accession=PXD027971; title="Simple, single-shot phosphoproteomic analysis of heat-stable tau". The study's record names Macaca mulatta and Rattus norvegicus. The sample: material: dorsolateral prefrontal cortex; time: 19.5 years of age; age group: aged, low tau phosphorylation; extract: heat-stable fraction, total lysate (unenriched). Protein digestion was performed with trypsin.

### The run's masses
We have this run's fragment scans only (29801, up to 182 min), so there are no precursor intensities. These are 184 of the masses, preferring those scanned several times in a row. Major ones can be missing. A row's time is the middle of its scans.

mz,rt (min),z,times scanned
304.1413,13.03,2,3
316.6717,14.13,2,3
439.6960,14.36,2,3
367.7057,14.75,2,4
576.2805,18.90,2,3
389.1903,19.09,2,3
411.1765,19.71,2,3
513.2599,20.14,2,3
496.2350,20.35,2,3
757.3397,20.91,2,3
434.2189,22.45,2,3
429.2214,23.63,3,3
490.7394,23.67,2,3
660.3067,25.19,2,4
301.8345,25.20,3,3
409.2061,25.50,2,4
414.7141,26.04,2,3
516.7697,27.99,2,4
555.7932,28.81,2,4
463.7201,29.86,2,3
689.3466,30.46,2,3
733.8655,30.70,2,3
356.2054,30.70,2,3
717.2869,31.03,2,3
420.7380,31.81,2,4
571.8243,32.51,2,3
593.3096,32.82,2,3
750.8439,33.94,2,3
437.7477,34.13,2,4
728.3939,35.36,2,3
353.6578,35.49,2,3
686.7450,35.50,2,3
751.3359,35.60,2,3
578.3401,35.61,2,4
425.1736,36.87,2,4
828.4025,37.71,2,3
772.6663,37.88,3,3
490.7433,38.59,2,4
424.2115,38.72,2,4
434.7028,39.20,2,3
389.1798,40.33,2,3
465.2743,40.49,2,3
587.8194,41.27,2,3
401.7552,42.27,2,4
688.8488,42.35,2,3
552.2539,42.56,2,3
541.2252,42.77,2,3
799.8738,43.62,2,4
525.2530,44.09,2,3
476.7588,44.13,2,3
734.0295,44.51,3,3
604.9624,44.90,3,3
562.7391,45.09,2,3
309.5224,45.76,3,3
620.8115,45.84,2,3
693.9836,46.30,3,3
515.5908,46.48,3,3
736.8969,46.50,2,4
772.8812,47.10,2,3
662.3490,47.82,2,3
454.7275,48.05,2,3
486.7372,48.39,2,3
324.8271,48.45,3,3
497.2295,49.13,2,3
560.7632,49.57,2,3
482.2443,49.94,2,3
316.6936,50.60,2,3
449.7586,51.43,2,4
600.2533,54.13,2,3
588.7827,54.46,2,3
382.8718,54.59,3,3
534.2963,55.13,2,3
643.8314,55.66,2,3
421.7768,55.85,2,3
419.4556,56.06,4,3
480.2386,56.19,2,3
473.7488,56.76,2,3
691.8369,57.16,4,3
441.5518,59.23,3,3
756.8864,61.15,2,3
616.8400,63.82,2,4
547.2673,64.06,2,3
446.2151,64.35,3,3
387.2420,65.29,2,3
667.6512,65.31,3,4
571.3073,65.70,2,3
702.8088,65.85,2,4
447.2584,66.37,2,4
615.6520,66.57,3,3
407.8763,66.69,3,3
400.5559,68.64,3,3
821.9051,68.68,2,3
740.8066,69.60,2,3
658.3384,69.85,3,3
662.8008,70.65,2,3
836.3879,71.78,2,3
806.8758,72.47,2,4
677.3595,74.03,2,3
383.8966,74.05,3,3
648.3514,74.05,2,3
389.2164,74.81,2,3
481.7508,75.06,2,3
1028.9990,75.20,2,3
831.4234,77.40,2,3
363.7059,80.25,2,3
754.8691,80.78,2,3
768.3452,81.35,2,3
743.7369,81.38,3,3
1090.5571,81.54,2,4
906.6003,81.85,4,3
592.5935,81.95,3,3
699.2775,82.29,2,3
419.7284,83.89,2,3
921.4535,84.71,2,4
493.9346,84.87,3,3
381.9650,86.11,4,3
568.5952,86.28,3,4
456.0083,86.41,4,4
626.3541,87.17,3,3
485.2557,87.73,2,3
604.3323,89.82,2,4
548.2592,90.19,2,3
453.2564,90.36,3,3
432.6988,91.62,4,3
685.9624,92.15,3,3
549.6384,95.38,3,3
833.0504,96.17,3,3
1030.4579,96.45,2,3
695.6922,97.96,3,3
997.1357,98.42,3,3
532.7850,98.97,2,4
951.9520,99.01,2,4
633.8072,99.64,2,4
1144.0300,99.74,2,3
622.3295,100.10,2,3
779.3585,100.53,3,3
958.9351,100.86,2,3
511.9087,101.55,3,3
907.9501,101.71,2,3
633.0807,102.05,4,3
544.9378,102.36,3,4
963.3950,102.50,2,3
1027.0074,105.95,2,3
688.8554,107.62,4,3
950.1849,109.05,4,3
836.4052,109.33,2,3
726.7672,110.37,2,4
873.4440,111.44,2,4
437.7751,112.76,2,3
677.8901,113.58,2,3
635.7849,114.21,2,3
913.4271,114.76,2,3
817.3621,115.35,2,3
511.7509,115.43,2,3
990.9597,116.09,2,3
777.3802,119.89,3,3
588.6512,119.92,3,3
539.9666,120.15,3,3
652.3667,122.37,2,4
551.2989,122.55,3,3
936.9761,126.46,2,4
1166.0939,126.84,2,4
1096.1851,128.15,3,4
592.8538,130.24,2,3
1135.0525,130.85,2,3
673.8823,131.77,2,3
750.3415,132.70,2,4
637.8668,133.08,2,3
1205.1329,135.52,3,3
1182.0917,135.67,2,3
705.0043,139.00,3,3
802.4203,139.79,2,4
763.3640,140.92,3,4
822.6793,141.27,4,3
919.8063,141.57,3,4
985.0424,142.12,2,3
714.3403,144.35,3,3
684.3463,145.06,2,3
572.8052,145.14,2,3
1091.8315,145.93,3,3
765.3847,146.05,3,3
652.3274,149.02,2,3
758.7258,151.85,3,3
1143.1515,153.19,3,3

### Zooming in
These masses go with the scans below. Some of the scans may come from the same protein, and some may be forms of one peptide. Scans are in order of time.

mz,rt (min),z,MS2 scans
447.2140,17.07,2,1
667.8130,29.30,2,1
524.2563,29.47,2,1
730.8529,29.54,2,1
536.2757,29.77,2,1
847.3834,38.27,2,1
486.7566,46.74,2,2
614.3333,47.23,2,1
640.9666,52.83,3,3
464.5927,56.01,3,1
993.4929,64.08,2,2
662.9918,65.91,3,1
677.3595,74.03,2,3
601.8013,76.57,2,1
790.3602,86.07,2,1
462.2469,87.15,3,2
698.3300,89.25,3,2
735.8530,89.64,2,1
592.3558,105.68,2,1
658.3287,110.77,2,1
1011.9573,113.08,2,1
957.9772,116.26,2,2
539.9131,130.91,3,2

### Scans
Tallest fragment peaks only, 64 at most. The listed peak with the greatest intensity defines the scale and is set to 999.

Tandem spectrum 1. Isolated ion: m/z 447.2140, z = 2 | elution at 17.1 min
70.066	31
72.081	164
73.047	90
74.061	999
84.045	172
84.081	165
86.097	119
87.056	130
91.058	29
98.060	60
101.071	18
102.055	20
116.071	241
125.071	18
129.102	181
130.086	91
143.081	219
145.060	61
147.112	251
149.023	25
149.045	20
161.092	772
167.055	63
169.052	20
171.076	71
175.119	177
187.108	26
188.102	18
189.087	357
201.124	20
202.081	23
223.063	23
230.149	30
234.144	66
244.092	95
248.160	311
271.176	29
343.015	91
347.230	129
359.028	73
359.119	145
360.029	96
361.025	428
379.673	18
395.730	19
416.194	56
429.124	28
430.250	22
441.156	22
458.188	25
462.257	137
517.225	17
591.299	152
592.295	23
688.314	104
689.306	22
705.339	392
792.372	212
Peptide call: TSNEDVTK
Match probability: 0.99
Source protein: PC4 and SFRS1-interacting protein (PSIP1, F6W6Z6)
Peak annotations: 74.061 a1 | 161.092 a2 | 705.339 y6 | 189.087 b2 | 248.160 y2 | 147.112 y1 | 792.372 y7 | 129.102 y1-H2O | 84.045 immonium E-H2O | 84.081 immonium K-NH3 | 72.081 immonium V | 591.299 y5 | 359.119 internal NED | 462.257 y4 | 87.056 immonium N | 347.230 y3 | 688.314 y6-NH3 | 244.092 internal NE | 130.086 y1-NH3 | 171.076 b2-H2O | 230.149 y2-H2O | 458.188 internal NEDV | 202.081 internal SN | 102.055 immonium E | 201.124 internal VT

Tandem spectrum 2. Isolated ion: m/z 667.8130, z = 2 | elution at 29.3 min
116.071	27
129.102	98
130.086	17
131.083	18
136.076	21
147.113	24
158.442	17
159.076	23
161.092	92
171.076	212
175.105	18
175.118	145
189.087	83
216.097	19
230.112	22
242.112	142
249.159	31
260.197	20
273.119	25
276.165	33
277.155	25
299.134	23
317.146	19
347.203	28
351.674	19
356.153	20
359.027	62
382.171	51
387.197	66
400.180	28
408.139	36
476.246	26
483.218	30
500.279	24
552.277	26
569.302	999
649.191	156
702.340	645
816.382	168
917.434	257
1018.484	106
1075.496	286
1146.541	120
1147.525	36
Peptide call: TSAGTTNPEEATR
Match probability: 0.99
Source protein: Microtubule associated protein 7 (MAP7, F7G5N2)
Peak annotations: 702.340 y6 | 1075.496 y10 | 917.434 y8 | 171.076 b2-H2O | 816.382 y7 | 175.118 y1 | 242.112 b3-H2O | 1146.541 y11 | 1018.484 y9 | 161.092 a2 | 189.087 b2 | 276.165 y2 | 400.180 b5-H2O | 347.203 y3 | 476.246 y4 | 299.134 b4-H2O | 159.076 internal SA | 230.112 internal AGT | 351.674 y6^2 | 216.097 internal TN | 317.146 b4 | 131.083 internal SA-CO

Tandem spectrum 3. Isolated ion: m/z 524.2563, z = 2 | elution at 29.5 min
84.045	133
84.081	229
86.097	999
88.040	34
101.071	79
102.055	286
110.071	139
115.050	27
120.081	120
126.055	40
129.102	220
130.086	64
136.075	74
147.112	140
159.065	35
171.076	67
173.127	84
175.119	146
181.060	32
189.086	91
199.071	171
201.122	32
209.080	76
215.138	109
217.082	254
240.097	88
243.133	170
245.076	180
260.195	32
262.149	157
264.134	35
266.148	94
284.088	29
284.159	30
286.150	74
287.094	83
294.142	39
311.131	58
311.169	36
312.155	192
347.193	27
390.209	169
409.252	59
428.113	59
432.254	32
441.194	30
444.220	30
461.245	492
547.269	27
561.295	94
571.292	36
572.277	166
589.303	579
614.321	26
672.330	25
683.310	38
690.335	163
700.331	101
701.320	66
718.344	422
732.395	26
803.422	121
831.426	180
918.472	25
Peptide call: ESLEQAQSR
Match probability: 0.99
Source protein: Rap guanine nucleotide exchange factor 2 (RAPGEF2, A0A1D5Q7Y4)
Peak annotations: 86.097 immonium L/I | 589.303 y5 | 461.245 y4 | 718.344 y6 | 102.055 a1 | 217.082 b2 | 312.155 b3-H2O | 831.426 y7 | 199.071 b2-H2O | 243.133 internal LE | 390.209 y3 | 572.277 y5-NH3 | 262.149 y2 | 175.119 y1 | 84.045 immonium E-H2O | 215.138 internal LE-CO | 700.331 y6-H2O | 189.086 a2 | 173.127 internal SL-CO | 101.071 immonium Q | 286.150 y5-H2O^2 | 701.320 y6-NH3 | 571.292 y5-H2O | 201.122 internal SL | 444.220 y4-NH3 | 441.194 b4-H2O | 918.472 y8

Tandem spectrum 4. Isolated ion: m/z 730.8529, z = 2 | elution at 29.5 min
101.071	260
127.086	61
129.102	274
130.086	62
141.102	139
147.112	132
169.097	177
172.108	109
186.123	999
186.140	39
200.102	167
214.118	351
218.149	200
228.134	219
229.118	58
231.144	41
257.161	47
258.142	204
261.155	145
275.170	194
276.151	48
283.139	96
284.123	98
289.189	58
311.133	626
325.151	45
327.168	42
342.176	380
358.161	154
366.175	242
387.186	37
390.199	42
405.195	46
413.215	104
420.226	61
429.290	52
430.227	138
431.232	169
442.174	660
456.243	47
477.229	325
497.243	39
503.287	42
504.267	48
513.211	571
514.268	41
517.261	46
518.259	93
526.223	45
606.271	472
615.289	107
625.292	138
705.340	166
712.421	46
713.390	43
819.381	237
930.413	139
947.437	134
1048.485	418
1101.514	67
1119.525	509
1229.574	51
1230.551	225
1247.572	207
Peptide call: NVQATQNVESDQK
Match probability: 0.99
Source protein: Protein phosphatase 1 regulatory subunit 17 (PPP1R17, G7MLJ2)
Peak annotations: 186.123 a2 | 1119.525 y10 | 606.271 y5 | 1048.485 y9 | 342.176 b3 | 214.118 b2 | 477.229 y4 | 129.102 y1-H2O | 101.071 immonium Q | 819.381 y7 | 1230.551 y11-NH3 | 228.134 internal VQ | 1247.572 y11 | 258.142 y2-NH3 | 275.170 y2 | 200.102 internal QA | 705.340 y6 | 930.413 y8-NH3 | 625.292 b6-NH3 | 947.437 y8 | 147.112 y1 | 172.108 internal QA-CO | 615.289 y11-H2O^2 | 413.215 b4 | 1101.514 y10-H2O | 130.086 y1-NH3 | 229.118 internal VE | 1229.574 y11-H2O | 257.161 y2-H2O | 325.151 b3-NH3 | 390.199 y3

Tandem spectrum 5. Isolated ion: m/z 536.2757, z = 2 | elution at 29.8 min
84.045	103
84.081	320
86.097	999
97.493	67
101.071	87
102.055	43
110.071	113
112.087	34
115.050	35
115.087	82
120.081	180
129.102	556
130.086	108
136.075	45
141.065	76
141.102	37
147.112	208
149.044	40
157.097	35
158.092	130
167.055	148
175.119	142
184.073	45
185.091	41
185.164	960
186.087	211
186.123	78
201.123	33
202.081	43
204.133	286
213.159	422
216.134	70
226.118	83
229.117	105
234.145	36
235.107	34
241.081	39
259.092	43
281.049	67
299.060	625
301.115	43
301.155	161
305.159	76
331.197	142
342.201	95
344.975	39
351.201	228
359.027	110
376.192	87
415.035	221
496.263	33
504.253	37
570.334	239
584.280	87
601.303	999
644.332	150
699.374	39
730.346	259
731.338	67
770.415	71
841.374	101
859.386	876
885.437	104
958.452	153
Peptide call: IVEEPQSNR
Match probability: 0.99
Source protein: Serine/threonine-protein kinase OSR1 (OXSR1, A0A1D5R0F4)
Peak annotations: 86.097 immonium L/I | 601.303 y5 | 185.164 a2 | 859.386 y7 | 213.159 b2 | 730.346 y6 | 301.155 y5^2 | 958.452 y8 | 175.119 y1 | 158.092 y1-NH3 | 229.117 internal VE | 84.045 immonium E-H2O | 841.374 y7-H2O | 342.201 b3 | 376.192 y3 | 101.071 immonium Q | 584.280 y5-NH3 | 226.118 internal PQ | 184.073 internal SN-H2O | 259.092 internal EE | 202.081 internal SN | 102.055 immonium E | 241.081 internal EE-H2O | 504.253 y4 | 112.087 immonium R-NH3 | 201.123 internal VE-CO

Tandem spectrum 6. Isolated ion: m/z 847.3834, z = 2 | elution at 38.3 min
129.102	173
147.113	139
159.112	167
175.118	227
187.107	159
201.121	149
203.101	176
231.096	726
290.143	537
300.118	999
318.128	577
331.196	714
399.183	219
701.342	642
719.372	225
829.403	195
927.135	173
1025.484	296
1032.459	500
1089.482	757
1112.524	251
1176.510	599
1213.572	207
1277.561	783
Peptide call: TESVTSGPM[Oxidation]SPEGSPSK
Match probability: 0.99
Source protein: Adducin 2 (ADD2, F7CGX1)
Peak annotations: 300.118 b3-H2O | 1277.561 y13 | 1089.482 y11 | 231.096 b2 | 331.196 y3 | 701.342 y7 | 1176.510 y12 | 318.128 b3 | 1032.459 y10 | 1025.484 y11-CH4SO | 399.183 b4-H2O | 203.101 a2 | 129.102 y1-H2O | 159.112 internal SV-CO | 187.107 internal SV | 201.121 internal VT | 147.113 y1

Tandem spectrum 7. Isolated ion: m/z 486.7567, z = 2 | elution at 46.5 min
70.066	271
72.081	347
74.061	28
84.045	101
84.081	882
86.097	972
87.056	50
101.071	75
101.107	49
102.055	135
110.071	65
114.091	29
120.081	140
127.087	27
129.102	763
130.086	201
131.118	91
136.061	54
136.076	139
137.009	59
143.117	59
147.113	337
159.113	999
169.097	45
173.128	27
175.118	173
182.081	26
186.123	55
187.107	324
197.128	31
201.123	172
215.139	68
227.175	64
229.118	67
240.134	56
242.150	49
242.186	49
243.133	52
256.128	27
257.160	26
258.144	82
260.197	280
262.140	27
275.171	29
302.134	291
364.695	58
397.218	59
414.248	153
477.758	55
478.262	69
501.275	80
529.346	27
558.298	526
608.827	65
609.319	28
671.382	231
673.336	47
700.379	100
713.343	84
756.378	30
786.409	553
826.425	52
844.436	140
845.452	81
Peptide call: SVDLGSPAAR
Match probability: 0.99
Source protein: Na(+)/H(+) exchange regulatory cofactor NHE-RF (SLC9A3R2, I0FWG8)
Peak annotations: 159.113 a2 | 86.097 immonium L/I | 786.409 y8 | 558.298 y6 | 72.081 immonium V | 187.107 b2 | 302.134 b3 | 70.066 immonium P | 671.382 y7 | 175.118 y1 | 201.123 internal DL-CO | 414.248 y4 | 258.144 internal LGS | 501.275 y5 | 229.118 internal DL | 397.218 y4-NH3 | 240.134 internal PAA | 477.758 precursor-H2O^2 | 169.097 b2-H2O | 256.128 internal SPA

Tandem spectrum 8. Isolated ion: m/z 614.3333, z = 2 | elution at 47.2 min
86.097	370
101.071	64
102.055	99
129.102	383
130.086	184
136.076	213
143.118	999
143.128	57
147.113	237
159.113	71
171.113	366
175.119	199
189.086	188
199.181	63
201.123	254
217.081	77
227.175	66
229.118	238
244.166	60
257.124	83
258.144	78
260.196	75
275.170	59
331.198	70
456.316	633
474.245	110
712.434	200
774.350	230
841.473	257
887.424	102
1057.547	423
Peptide call: AVSEEQQPVLK
Match probability: 0.99
Source protein: ATP binding cassette subfamily F member 1 (ABCF1, A0A1D5QHA7)
Peak annotations: 143.118 a2 | 456.316 y4 | 1057.547 y9 | 129.102 y1-H2O | 86.097 immonium L/I | 171.113 b2 | 841.473 y7 | 147.113 y1 | 712.434 y6 | 189.086 internal SE-CO | 130.086 y1-NH3 | 102.055 immonium E | 257.124 internal QQ | 258.144 b3 | 217.081 internal SE | 260.196 y2 | 101.071 immonium Q

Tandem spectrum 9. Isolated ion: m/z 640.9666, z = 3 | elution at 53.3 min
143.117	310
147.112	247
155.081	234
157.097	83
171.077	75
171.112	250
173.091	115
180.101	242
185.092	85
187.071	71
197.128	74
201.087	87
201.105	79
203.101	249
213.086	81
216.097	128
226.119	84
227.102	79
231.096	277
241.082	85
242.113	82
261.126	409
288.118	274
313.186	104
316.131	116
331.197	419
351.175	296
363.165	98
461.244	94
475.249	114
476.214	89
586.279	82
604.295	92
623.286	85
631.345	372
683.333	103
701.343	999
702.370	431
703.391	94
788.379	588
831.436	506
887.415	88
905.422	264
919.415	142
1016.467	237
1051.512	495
Against scan 6, this peptide measures about 227.13 Da heavier. The peaks in common include scan 6's y1, y3 and y7.
Peptide call: DKTESVTSGPMSPEGSPSK
Match probability: 0.99
Source protein: Adducin 2 (ADD2, F7CGX1)
Peak annotations: 701.343 y7 | 788.379 y8 | 331.197 y3 | 351.175 y7^2 | 231.096 internal TE | 905.422 b9 | 203.101 internal TE-CO | 147.112 y1 | 1016.467 y10 | 155.081 internal GP | 919.415 y9 | 316.131 internal PMS | 173.091 b3^2 | 475.249 y5 | 313.186 y3-H2O | 683.333 y7-H2O | 604.295 y6 | 887.415 b9-H2O | 185.092 internal SP | 226.119 b2-H2O | 157.097 y3-H2O^2 | 586.279 y6-H2O | 242.113 internal SGP | 213.086 internal TE-H2O | 201.105 y4-NH3^2 | 227.102 b2-NH3 | 187.071 internal EG

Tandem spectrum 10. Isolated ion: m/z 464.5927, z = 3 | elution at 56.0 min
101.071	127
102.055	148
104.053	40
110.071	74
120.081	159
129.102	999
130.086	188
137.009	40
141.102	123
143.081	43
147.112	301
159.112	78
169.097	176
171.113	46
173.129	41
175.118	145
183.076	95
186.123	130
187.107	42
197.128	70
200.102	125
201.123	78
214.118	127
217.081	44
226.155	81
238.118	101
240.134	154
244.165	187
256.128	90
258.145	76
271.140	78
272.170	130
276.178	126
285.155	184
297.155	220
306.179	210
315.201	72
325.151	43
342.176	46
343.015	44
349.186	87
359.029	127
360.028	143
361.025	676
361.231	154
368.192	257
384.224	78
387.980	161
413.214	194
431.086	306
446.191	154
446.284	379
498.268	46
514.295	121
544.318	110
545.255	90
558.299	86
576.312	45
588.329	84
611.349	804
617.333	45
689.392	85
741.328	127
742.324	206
Peptide call: AQAAAPASIPAQAPK
Match probability: 0.99
Source protein: 60S ribosomal protein L29 (EGK_20409, G7NT15)
Peak annotations: 129.102 y1-H2O | 611.349 y6 | 147.112 y1 | 368.192 internal PAQA | 297.155 internal PAQ | 306.179 y6^2 | 413.214 b5 | 130.086 y1-NH3 | 244.165 y2 | 240.134 internal AAP | 101.071 immonium Q | 214.118 internal AAA | 200.102 b2 | 514.295 y5 | 238.118 internal PAS-H2O | 183.076 b2-NH3 | 256.128 internal PAS | 588.329 y13-NH3^2 | 226.155 y2-H2O | 271.140 b3 | 315.201 y3 | 342.176 b4 | 325.151 b4-NH3

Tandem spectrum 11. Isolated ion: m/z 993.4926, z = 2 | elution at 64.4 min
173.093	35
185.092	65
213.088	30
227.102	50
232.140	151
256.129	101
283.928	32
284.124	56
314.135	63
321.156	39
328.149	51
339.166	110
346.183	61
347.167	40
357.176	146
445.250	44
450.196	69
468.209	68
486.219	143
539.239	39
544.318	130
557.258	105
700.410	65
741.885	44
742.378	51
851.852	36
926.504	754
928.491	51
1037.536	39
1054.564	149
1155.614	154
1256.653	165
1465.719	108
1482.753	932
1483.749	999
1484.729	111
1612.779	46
Peptide call: ATTTEPETTQPEGVVVNGR
Match probability: 0.99
Source protein: Adducin 2 (ADD2, F7CGX1)
Peak annotations: 1483.749 y14 M+1 | 1482.753 y14 | 926.504 y9 | 1256.653 y12 | 1155.614 y11 | 232.140 y2 | 1054.564 y10 | 357.176 b4-H2O | 486.219 b5-H2O | 544.318 y5 | 1465.719 y14-NH3 | 557.258 internal PETTQ | 256.129 b3-H2O | 700.410 y7 | 346.183 y3 | 284.124 internal PEG | 328.149 internal TEP | 227.102 internal EP | 741.885 y14^2 | 445.250 y4 | 1037.536 y10-NH3 | 173.093 b2

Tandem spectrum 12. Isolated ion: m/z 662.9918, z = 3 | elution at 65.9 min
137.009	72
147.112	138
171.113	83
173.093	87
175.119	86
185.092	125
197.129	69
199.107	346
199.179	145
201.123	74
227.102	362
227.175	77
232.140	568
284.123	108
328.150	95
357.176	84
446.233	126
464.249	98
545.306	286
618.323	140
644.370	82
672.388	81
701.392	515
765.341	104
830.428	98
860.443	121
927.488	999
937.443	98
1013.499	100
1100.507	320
Relative to scan 11, the neutral mass is about 0.98 Da heavier. The peaks in common include scan 11's b2 and y2. Shifted by that mass: that scan's y4 to 446.233, y5 to 545.306, y7 to 701.392, y9 to 927.488.
Peptide call: ATTTEPETTQPEGVVVN[Deamidated]GR
Match probability: 0.99
Source protein: Adducin 2 (ADD2, F7CGX1)
Peak annotations: 927.488 y9 | 232.140 y2 | 701.392 y7 | 227.102 internal EP | 199.107 internal EP-CO | 545.306 y5 | 446.233 y4 | 284.123 internal PEG | 830.428 y8 | 464.249 y9^2 | 328.150 internal TEP | 173.093 b2 | 175.119 y1 | 357.176 b4-H2O | 644.370 y6

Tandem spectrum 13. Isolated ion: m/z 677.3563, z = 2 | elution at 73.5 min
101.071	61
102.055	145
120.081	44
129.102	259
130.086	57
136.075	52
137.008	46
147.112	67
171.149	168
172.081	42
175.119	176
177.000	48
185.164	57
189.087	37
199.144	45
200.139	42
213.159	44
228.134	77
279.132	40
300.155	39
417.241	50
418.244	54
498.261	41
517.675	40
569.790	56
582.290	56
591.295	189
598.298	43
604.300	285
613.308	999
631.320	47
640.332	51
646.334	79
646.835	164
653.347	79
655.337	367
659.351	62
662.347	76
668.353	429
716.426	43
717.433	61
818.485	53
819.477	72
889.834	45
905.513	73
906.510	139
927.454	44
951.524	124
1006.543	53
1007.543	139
Peptide call: no peptide assigned

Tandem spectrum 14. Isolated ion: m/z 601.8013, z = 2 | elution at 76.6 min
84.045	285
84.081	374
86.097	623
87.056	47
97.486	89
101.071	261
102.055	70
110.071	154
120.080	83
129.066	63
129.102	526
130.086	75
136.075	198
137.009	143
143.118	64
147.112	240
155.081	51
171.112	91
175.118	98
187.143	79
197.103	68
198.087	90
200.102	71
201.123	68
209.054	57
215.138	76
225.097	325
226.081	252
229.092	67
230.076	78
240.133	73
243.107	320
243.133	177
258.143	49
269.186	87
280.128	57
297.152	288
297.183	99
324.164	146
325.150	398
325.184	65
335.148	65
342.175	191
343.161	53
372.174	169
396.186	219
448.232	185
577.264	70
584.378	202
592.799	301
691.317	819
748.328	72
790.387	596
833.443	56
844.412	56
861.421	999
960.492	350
Peptide call: QNVAVNELCGR
Match probability: 0.99
Source protein: Zyxin (ZYX, H9ZDD0)
Peak annotations: 861.421 y8 | 691.317 y6 | 86.097 immonium L/I | 790.387 y7 | 325.150 b3-NH3 | 960.492 y9 | 225.097 b2-H2O | 243.107 b2 | 592.799 precursor-H2O^2 | 84.045 immonium E-H2O | 101.071 a1 | 226.081 b2-NH3 | 396.186 b4-NH3 | 342.175 b3 | 448.232 y4 | 243.133 internal EL | 324.164 b3-H2O | 175.118 y1 | 171.112 internal VA | 215.138 internal EL-CO | 102.055 immonium E | 335.148 y3 | 143.118 internal VA-CO | 343.161 internal VNE | 87.056 immonium N

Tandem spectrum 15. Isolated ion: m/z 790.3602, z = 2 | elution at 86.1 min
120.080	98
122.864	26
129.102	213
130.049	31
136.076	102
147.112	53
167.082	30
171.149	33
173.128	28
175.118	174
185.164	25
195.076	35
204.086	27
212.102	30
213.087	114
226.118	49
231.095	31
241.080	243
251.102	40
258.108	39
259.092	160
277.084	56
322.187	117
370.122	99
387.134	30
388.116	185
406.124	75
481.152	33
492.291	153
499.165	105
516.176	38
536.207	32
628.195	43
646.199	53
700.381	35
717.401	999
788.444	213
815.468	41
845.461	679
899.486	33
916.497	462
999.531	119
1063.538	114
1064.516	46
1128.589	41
Peptide call: EEEEM[Oxidation]AGAPQGLFR
Match probability: 0.99
Source protein: Chromogranin-A (CHGA, H9FPA7)
Peak annotations: 717.401 y6 | 845.461 y8 | 916.497 y9 | 241.080 b2-H2O | 788.444 y7 | 388.116 internal EEM[Oxidation]-H2O | 175.118 y1 | 259.092 b2 | 492.291 y4 | 999.531 y10-CH4SO | 322.187 y2 | 1063.538 y10 | 499.165 b4-H2O | 370.122 b3-H2O | 120.080 immonium F | 406.124 internal EEM[Oxidation] | 277.084 internal EM[Oxidation] | 646.199 b5-H2O | 226.118 internal PQ | 700.381 y6-NH3 | 231.095 a2

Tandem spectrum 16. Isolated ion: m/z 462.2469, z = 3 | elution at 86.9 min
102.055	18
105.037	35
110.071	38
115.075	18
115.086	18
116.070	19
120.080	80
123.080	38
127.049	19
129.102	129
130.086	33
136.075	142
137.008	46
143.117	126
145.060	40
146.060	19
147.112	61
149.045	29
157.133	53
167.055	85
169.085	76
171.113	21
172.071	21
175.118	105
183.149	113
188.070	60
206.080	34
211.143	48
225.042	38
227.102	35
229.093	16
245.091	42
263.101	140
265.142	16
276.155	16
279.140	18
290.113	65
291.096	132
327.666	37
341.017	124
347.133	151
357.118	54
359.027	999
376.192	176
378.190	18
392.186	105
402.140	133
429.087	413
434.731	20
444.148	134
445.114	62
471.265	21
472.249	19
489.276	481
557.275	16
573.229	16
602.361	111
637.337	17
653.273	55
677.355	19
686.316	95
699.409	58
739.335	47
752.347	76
Peptide call: unidentified

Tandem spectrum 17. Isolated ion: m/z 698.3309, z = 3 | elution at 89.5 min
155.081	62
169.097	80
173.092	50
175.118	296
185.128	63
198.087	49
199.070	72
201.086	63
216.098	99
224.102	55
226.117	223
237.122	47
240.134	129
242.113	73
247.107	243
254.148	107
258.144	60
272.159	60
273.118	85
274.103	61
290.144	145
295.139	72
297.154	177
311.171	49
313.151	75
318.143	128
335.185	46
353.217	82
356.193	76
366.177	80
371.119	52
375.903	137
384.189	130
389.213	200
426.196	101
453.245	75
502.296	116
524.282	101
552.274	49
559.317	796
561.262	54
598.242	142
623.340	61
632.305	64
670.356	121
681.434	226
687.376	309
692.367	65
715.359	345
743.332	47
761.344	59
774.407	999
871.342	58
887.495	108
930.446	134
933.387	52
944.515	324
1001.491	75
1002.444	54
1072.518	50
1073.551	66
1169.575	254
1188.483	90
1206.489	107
Peptide call: YTAPQAEGDSEGLSQGLVDR
Match probability: 0.99
Source protein: Chromogranin-A (CHGA, H9FPA7)
Peak annotations: 774.407 y7 | 559.317 y5 | 944.515 y9 | 687.376 y6 | 175.118 y1 | 247.107 b2-H2O | 226.117 internal PQ | 389.213 y3 | 297.154 internal APQ | 290.144 y2 | 598.242 internal PQAEGD | 240.134 internal GLS-H2O | 318.143 b3-H2O | 670.356 y6-NH3 | 502.296 y4 | 887.495 y8 | 1206.489 b12 | 426.196 internal PQAE | 216.098 internal SQ | 1188.483 b12-H2O | 273.118 y2-NH3 | 169.097 internal AP | 1073.551 y10 | 632.305 b6 | 201.086 internal AE | 155.081 internal TA-H2O | 274.103 internal SEG | 258.144 internal GLS | 761.344 b7 | 561.262 b5 | 933.387 b9 | 173.092 internal TA | 198.087 internal SQ-H2O | 743.332 b7-H2O | 237.122 a2 | 335.185 y6-H2O^2

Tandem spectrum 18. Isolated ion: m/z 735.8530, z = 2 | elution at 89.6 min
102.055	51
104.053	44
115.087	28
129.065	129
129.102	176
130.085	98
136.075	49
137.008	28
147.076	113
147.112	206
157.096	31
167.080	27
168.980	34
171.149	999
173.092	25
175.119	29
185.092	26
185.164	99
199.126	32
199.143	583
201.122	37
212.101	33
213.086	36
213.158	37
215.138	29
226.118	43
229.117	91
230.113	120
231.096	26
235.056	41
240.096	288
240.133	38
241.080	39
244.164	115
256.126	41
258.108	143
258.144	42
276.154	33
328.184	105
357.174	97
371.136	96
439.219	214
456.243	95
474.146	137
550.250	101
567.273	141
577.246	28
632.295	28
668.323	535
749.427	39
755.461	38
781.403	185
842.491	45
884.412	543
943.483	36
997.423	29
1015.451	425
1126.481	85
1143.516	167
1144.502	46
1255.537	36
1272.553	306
Peptide call: VVEQMCITQYEK
Match probability: 0.99
Source protein: Major prion protein (PRNP, P67997)
Peak annotations: 171.149 a2 | 199.143 b2 | 884.412 y7 | 668.323 y5 | 1015.451 y8 | 1272.553 y10 | 240.096 internal EQ-H2O | 439.219 y3 | 147.112 y1 | 781.403 y6 | 129.102 y1-H2O | 1143.516 y9 | 258.108 internal EQ | 567.273 y4 | 230.113 internal TQ | 328.184 b3 | 550.250 y4-NH3 | 130.085 y1-NH3 | 357.174 internal VEQ | 456.243 b4 | 229.117 internal VE | 1126.481 y9-NH3 | 102.055 immonium E | 136.075 immonium Y | 104.053 immonium M | 258.144 y2-H2O | 235.056 internal MC | 201.122 internal VE-CO | 1255.537 y10-NH3 | 276.154 y2 | 212.101 internal TQ-H2O | 215.138 internal IT

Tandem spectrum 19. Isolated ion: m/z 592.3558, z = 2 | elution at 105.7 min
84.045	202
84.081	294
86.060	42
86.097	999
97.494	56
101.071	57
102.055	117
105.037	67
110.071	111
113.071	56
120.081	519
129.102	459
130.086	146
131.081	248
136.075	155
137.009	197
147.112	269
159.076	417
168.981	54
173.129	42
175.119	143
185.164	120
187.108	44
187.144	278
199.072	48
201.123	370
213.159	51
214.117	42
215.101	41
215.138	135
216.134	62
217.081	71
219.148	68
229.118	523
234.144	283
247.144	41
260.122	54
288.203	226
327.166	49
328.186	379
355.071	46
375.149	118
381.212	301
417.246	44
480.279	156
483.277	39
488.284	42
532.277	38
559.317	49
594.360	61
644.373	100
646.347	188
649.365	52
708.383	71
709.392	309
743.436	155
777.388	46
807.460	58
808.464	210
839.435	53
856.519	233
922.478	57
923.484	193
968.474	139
Peptide call: DLVIVAANLQK
Match probability: 0.80
Alternatives: something unlisted (0.20)
Source protein: Serine/threonine-protein kinase OSR1 (OXSR1, A0A1D5R0F4), if the peptide is right
Peak annotations: 86.097 immonium L/I | 229.118 b2 | 129.102 y1-H2O | 328.186 b3 | 201.123 a2 | 84.081 immonium K-NH3 | 147.112 y1 | 856.519 y8 | 84.045 immonium Q-NH3 | 743.436 y7 | 130.086 y1-NH3 | 644.373 y6 | 101.071 immonium Q

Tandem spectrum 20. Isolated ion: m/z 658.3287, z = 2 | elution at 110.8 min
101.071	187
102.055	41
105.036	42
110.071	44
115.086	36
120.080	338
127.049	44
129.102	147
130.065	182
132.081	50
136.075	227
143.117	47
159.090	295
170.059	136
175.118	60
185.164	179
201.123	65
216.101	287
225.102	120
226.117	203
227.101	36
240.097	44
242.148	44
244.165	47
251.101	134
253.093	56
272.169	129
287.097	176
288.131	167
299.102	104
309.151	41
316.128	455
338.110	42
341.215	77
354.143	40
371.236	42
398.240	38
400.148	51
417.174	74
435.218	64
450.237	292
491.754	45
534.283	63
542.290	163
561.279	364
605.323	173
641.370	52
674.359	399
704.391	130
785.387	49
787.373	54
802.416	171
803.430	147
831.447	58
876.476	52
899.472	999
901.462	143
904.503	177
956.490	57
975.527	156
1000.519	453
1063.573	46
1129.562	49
Peptide call: WETPQISCVPR
Match probability: 0.99
Source protein: Brevican core protein (BCAN, A0A5F7ZET1)
Peak annotations: 899.472 y8 | 316.128 b2 | 1000.519 y9 | 674.359 y6 | 561.279 y5 | 159.090 immonium W | 450.237 y8^2 | 226.117 internal PQ | 101.071 immonium Q | 802.416 y7 | 288.131 a2 | 272.169 y2 | 417.174 b3 | 201.123 internal IS | 175.118 y1 | 785.387 y7-NH3 | 1129.562 y10 | 491.754 y9-H2O^2 | 242.148 internal QI | 371.236 y3 | 102.055 immonium E

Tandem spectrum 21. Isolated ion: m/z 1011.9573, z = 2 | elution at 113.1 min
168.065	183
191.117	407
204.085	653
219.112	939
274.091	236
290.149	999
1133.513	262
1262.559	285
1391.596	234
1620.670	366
Peptide call: FAALDNEEEDEEEEIIK
Match probability: 0.90
Source protein: ATP binding cassette subfamily F member 1 (ABCF1, A0A1D5QHA7)
Peak annotations: 290.149 b3 | 219.112 b2 | 191.117 a2 | 1620.670 y13 | 1262.559 y10 | 1133.513 y9 | 1391.596 y11

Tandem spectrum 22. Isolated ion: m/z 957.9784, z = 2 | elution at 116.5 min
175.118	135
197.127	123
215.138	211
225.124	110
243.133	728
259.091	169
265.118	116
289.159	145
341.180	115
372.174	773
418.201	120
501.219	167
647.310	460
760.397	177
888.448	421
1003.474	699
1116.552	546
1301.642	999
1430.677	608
Peptide call: IEELEGQLDQLTQENR
Match probability: 0.99
Source protein: IQ motif and Sec7 domain ArfGEF 2 (IQSEC2, A0A1D5QE91)
Peak annotations: 1301.642 y11 | 372.174 b3 | 243.133 b2 | 1003.474 y8 | 1430.677 y12 | 1116.552 y9 | 647.310 y5 | 888.448 y7 | 215.138 a2 | 760.397 y6 | 259.091 internal EE | 501.219 internal EELE | 289.159 y2 | 175.118 y1 | 418.201 y3 | 225.124 b2-H2O

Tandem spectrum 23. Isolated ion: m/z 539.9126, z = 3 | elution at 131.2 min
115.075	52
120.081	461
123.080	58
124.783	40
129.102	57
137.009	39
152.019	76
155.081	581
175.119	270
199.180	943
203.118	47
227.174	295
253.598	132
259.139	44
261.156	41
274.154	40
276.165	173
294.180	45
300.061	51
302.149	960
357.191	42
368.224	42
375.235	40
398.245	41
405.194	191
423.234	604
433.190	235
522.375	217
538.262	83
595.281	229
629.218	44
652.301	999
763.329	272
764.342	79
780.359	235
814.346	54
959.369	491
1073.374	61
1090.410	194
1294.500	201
Peptide call: no reliable match

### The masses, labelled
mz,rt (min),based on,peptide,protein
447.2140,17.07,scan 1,TSNEDVTK,PSIP1
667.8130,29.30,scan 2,TSAGTTNPEEATR,MAP7
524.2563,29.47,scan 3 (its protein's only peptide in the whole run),ESLEQAQSR,RAPGEF2 (rests on one peptide)
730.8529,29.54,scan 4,NVQATQNVESDQK,PPP1R17
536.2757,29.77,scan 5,IVEEPQSNR,OXSR1
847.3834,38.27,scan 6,TESVTSGPM[Oxidation]SPEGSPSK,ADD2
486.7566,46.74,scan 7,SVDLGSPAAR,SLC9A3R2
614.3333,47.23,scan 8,AVSEEQQPVLK,ABCF1
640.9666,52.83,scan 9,DKTESVTSGPMSPEGSPSK,ADD2
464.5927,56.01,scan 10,AQAAAPASIPAQAPK,60S ribosomal protein L29 (G7NT15)
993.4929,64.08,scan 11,ATTTEPETTQPEGVVVNGR,ADD2
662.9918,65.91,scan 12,ATTTEPETTQPEGVVVN[Deamidated]GR,ADD2
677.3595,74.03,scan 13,no label,-
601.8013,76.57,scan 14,QNVAVNELCGR,ZYX
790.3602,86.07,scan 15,EEEEM[Oxidation]AGAPQGLFR,CHGA
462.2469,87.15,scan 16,no label,-
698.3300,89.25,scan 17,YTAPQAEGDSEGLSQGLVDR,CHGA
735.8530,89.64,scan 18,VVEQMCITQYEK,PRNP
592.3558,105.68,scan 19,DLVIVAANLQK (uncertain),"OXSR1, if the peptide is right"
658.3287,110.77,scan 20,WETPQISCVPR,BCAN
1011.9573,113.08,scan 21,FAALDNEEEDEEEEIIK,ABCF1
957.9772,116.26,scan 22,IEELEGQLDQLTQENR,IQSEC2
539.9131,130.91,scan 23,no label,-

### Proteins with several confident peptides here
- Scans 6, 9, 11 and 12: 3 peptides of Adducin 2 (ADD2, F7CGX1). These scans cover residues 634-652 and 682-700 of its 726 residues.
- Scans 8 and 21: 2 peptides of ATP binding cassette subfamily F member 1 (ABCF1, A0A1D5QHA7). These scans cover residues 268-278 and 297-313 of its 928 residues.
- Scans 15 and 17: 2 peptides of Chromogranin-A (CHGA, H9FPA7). These scans cover residues 194-213 and 306-319 of its 458 residues.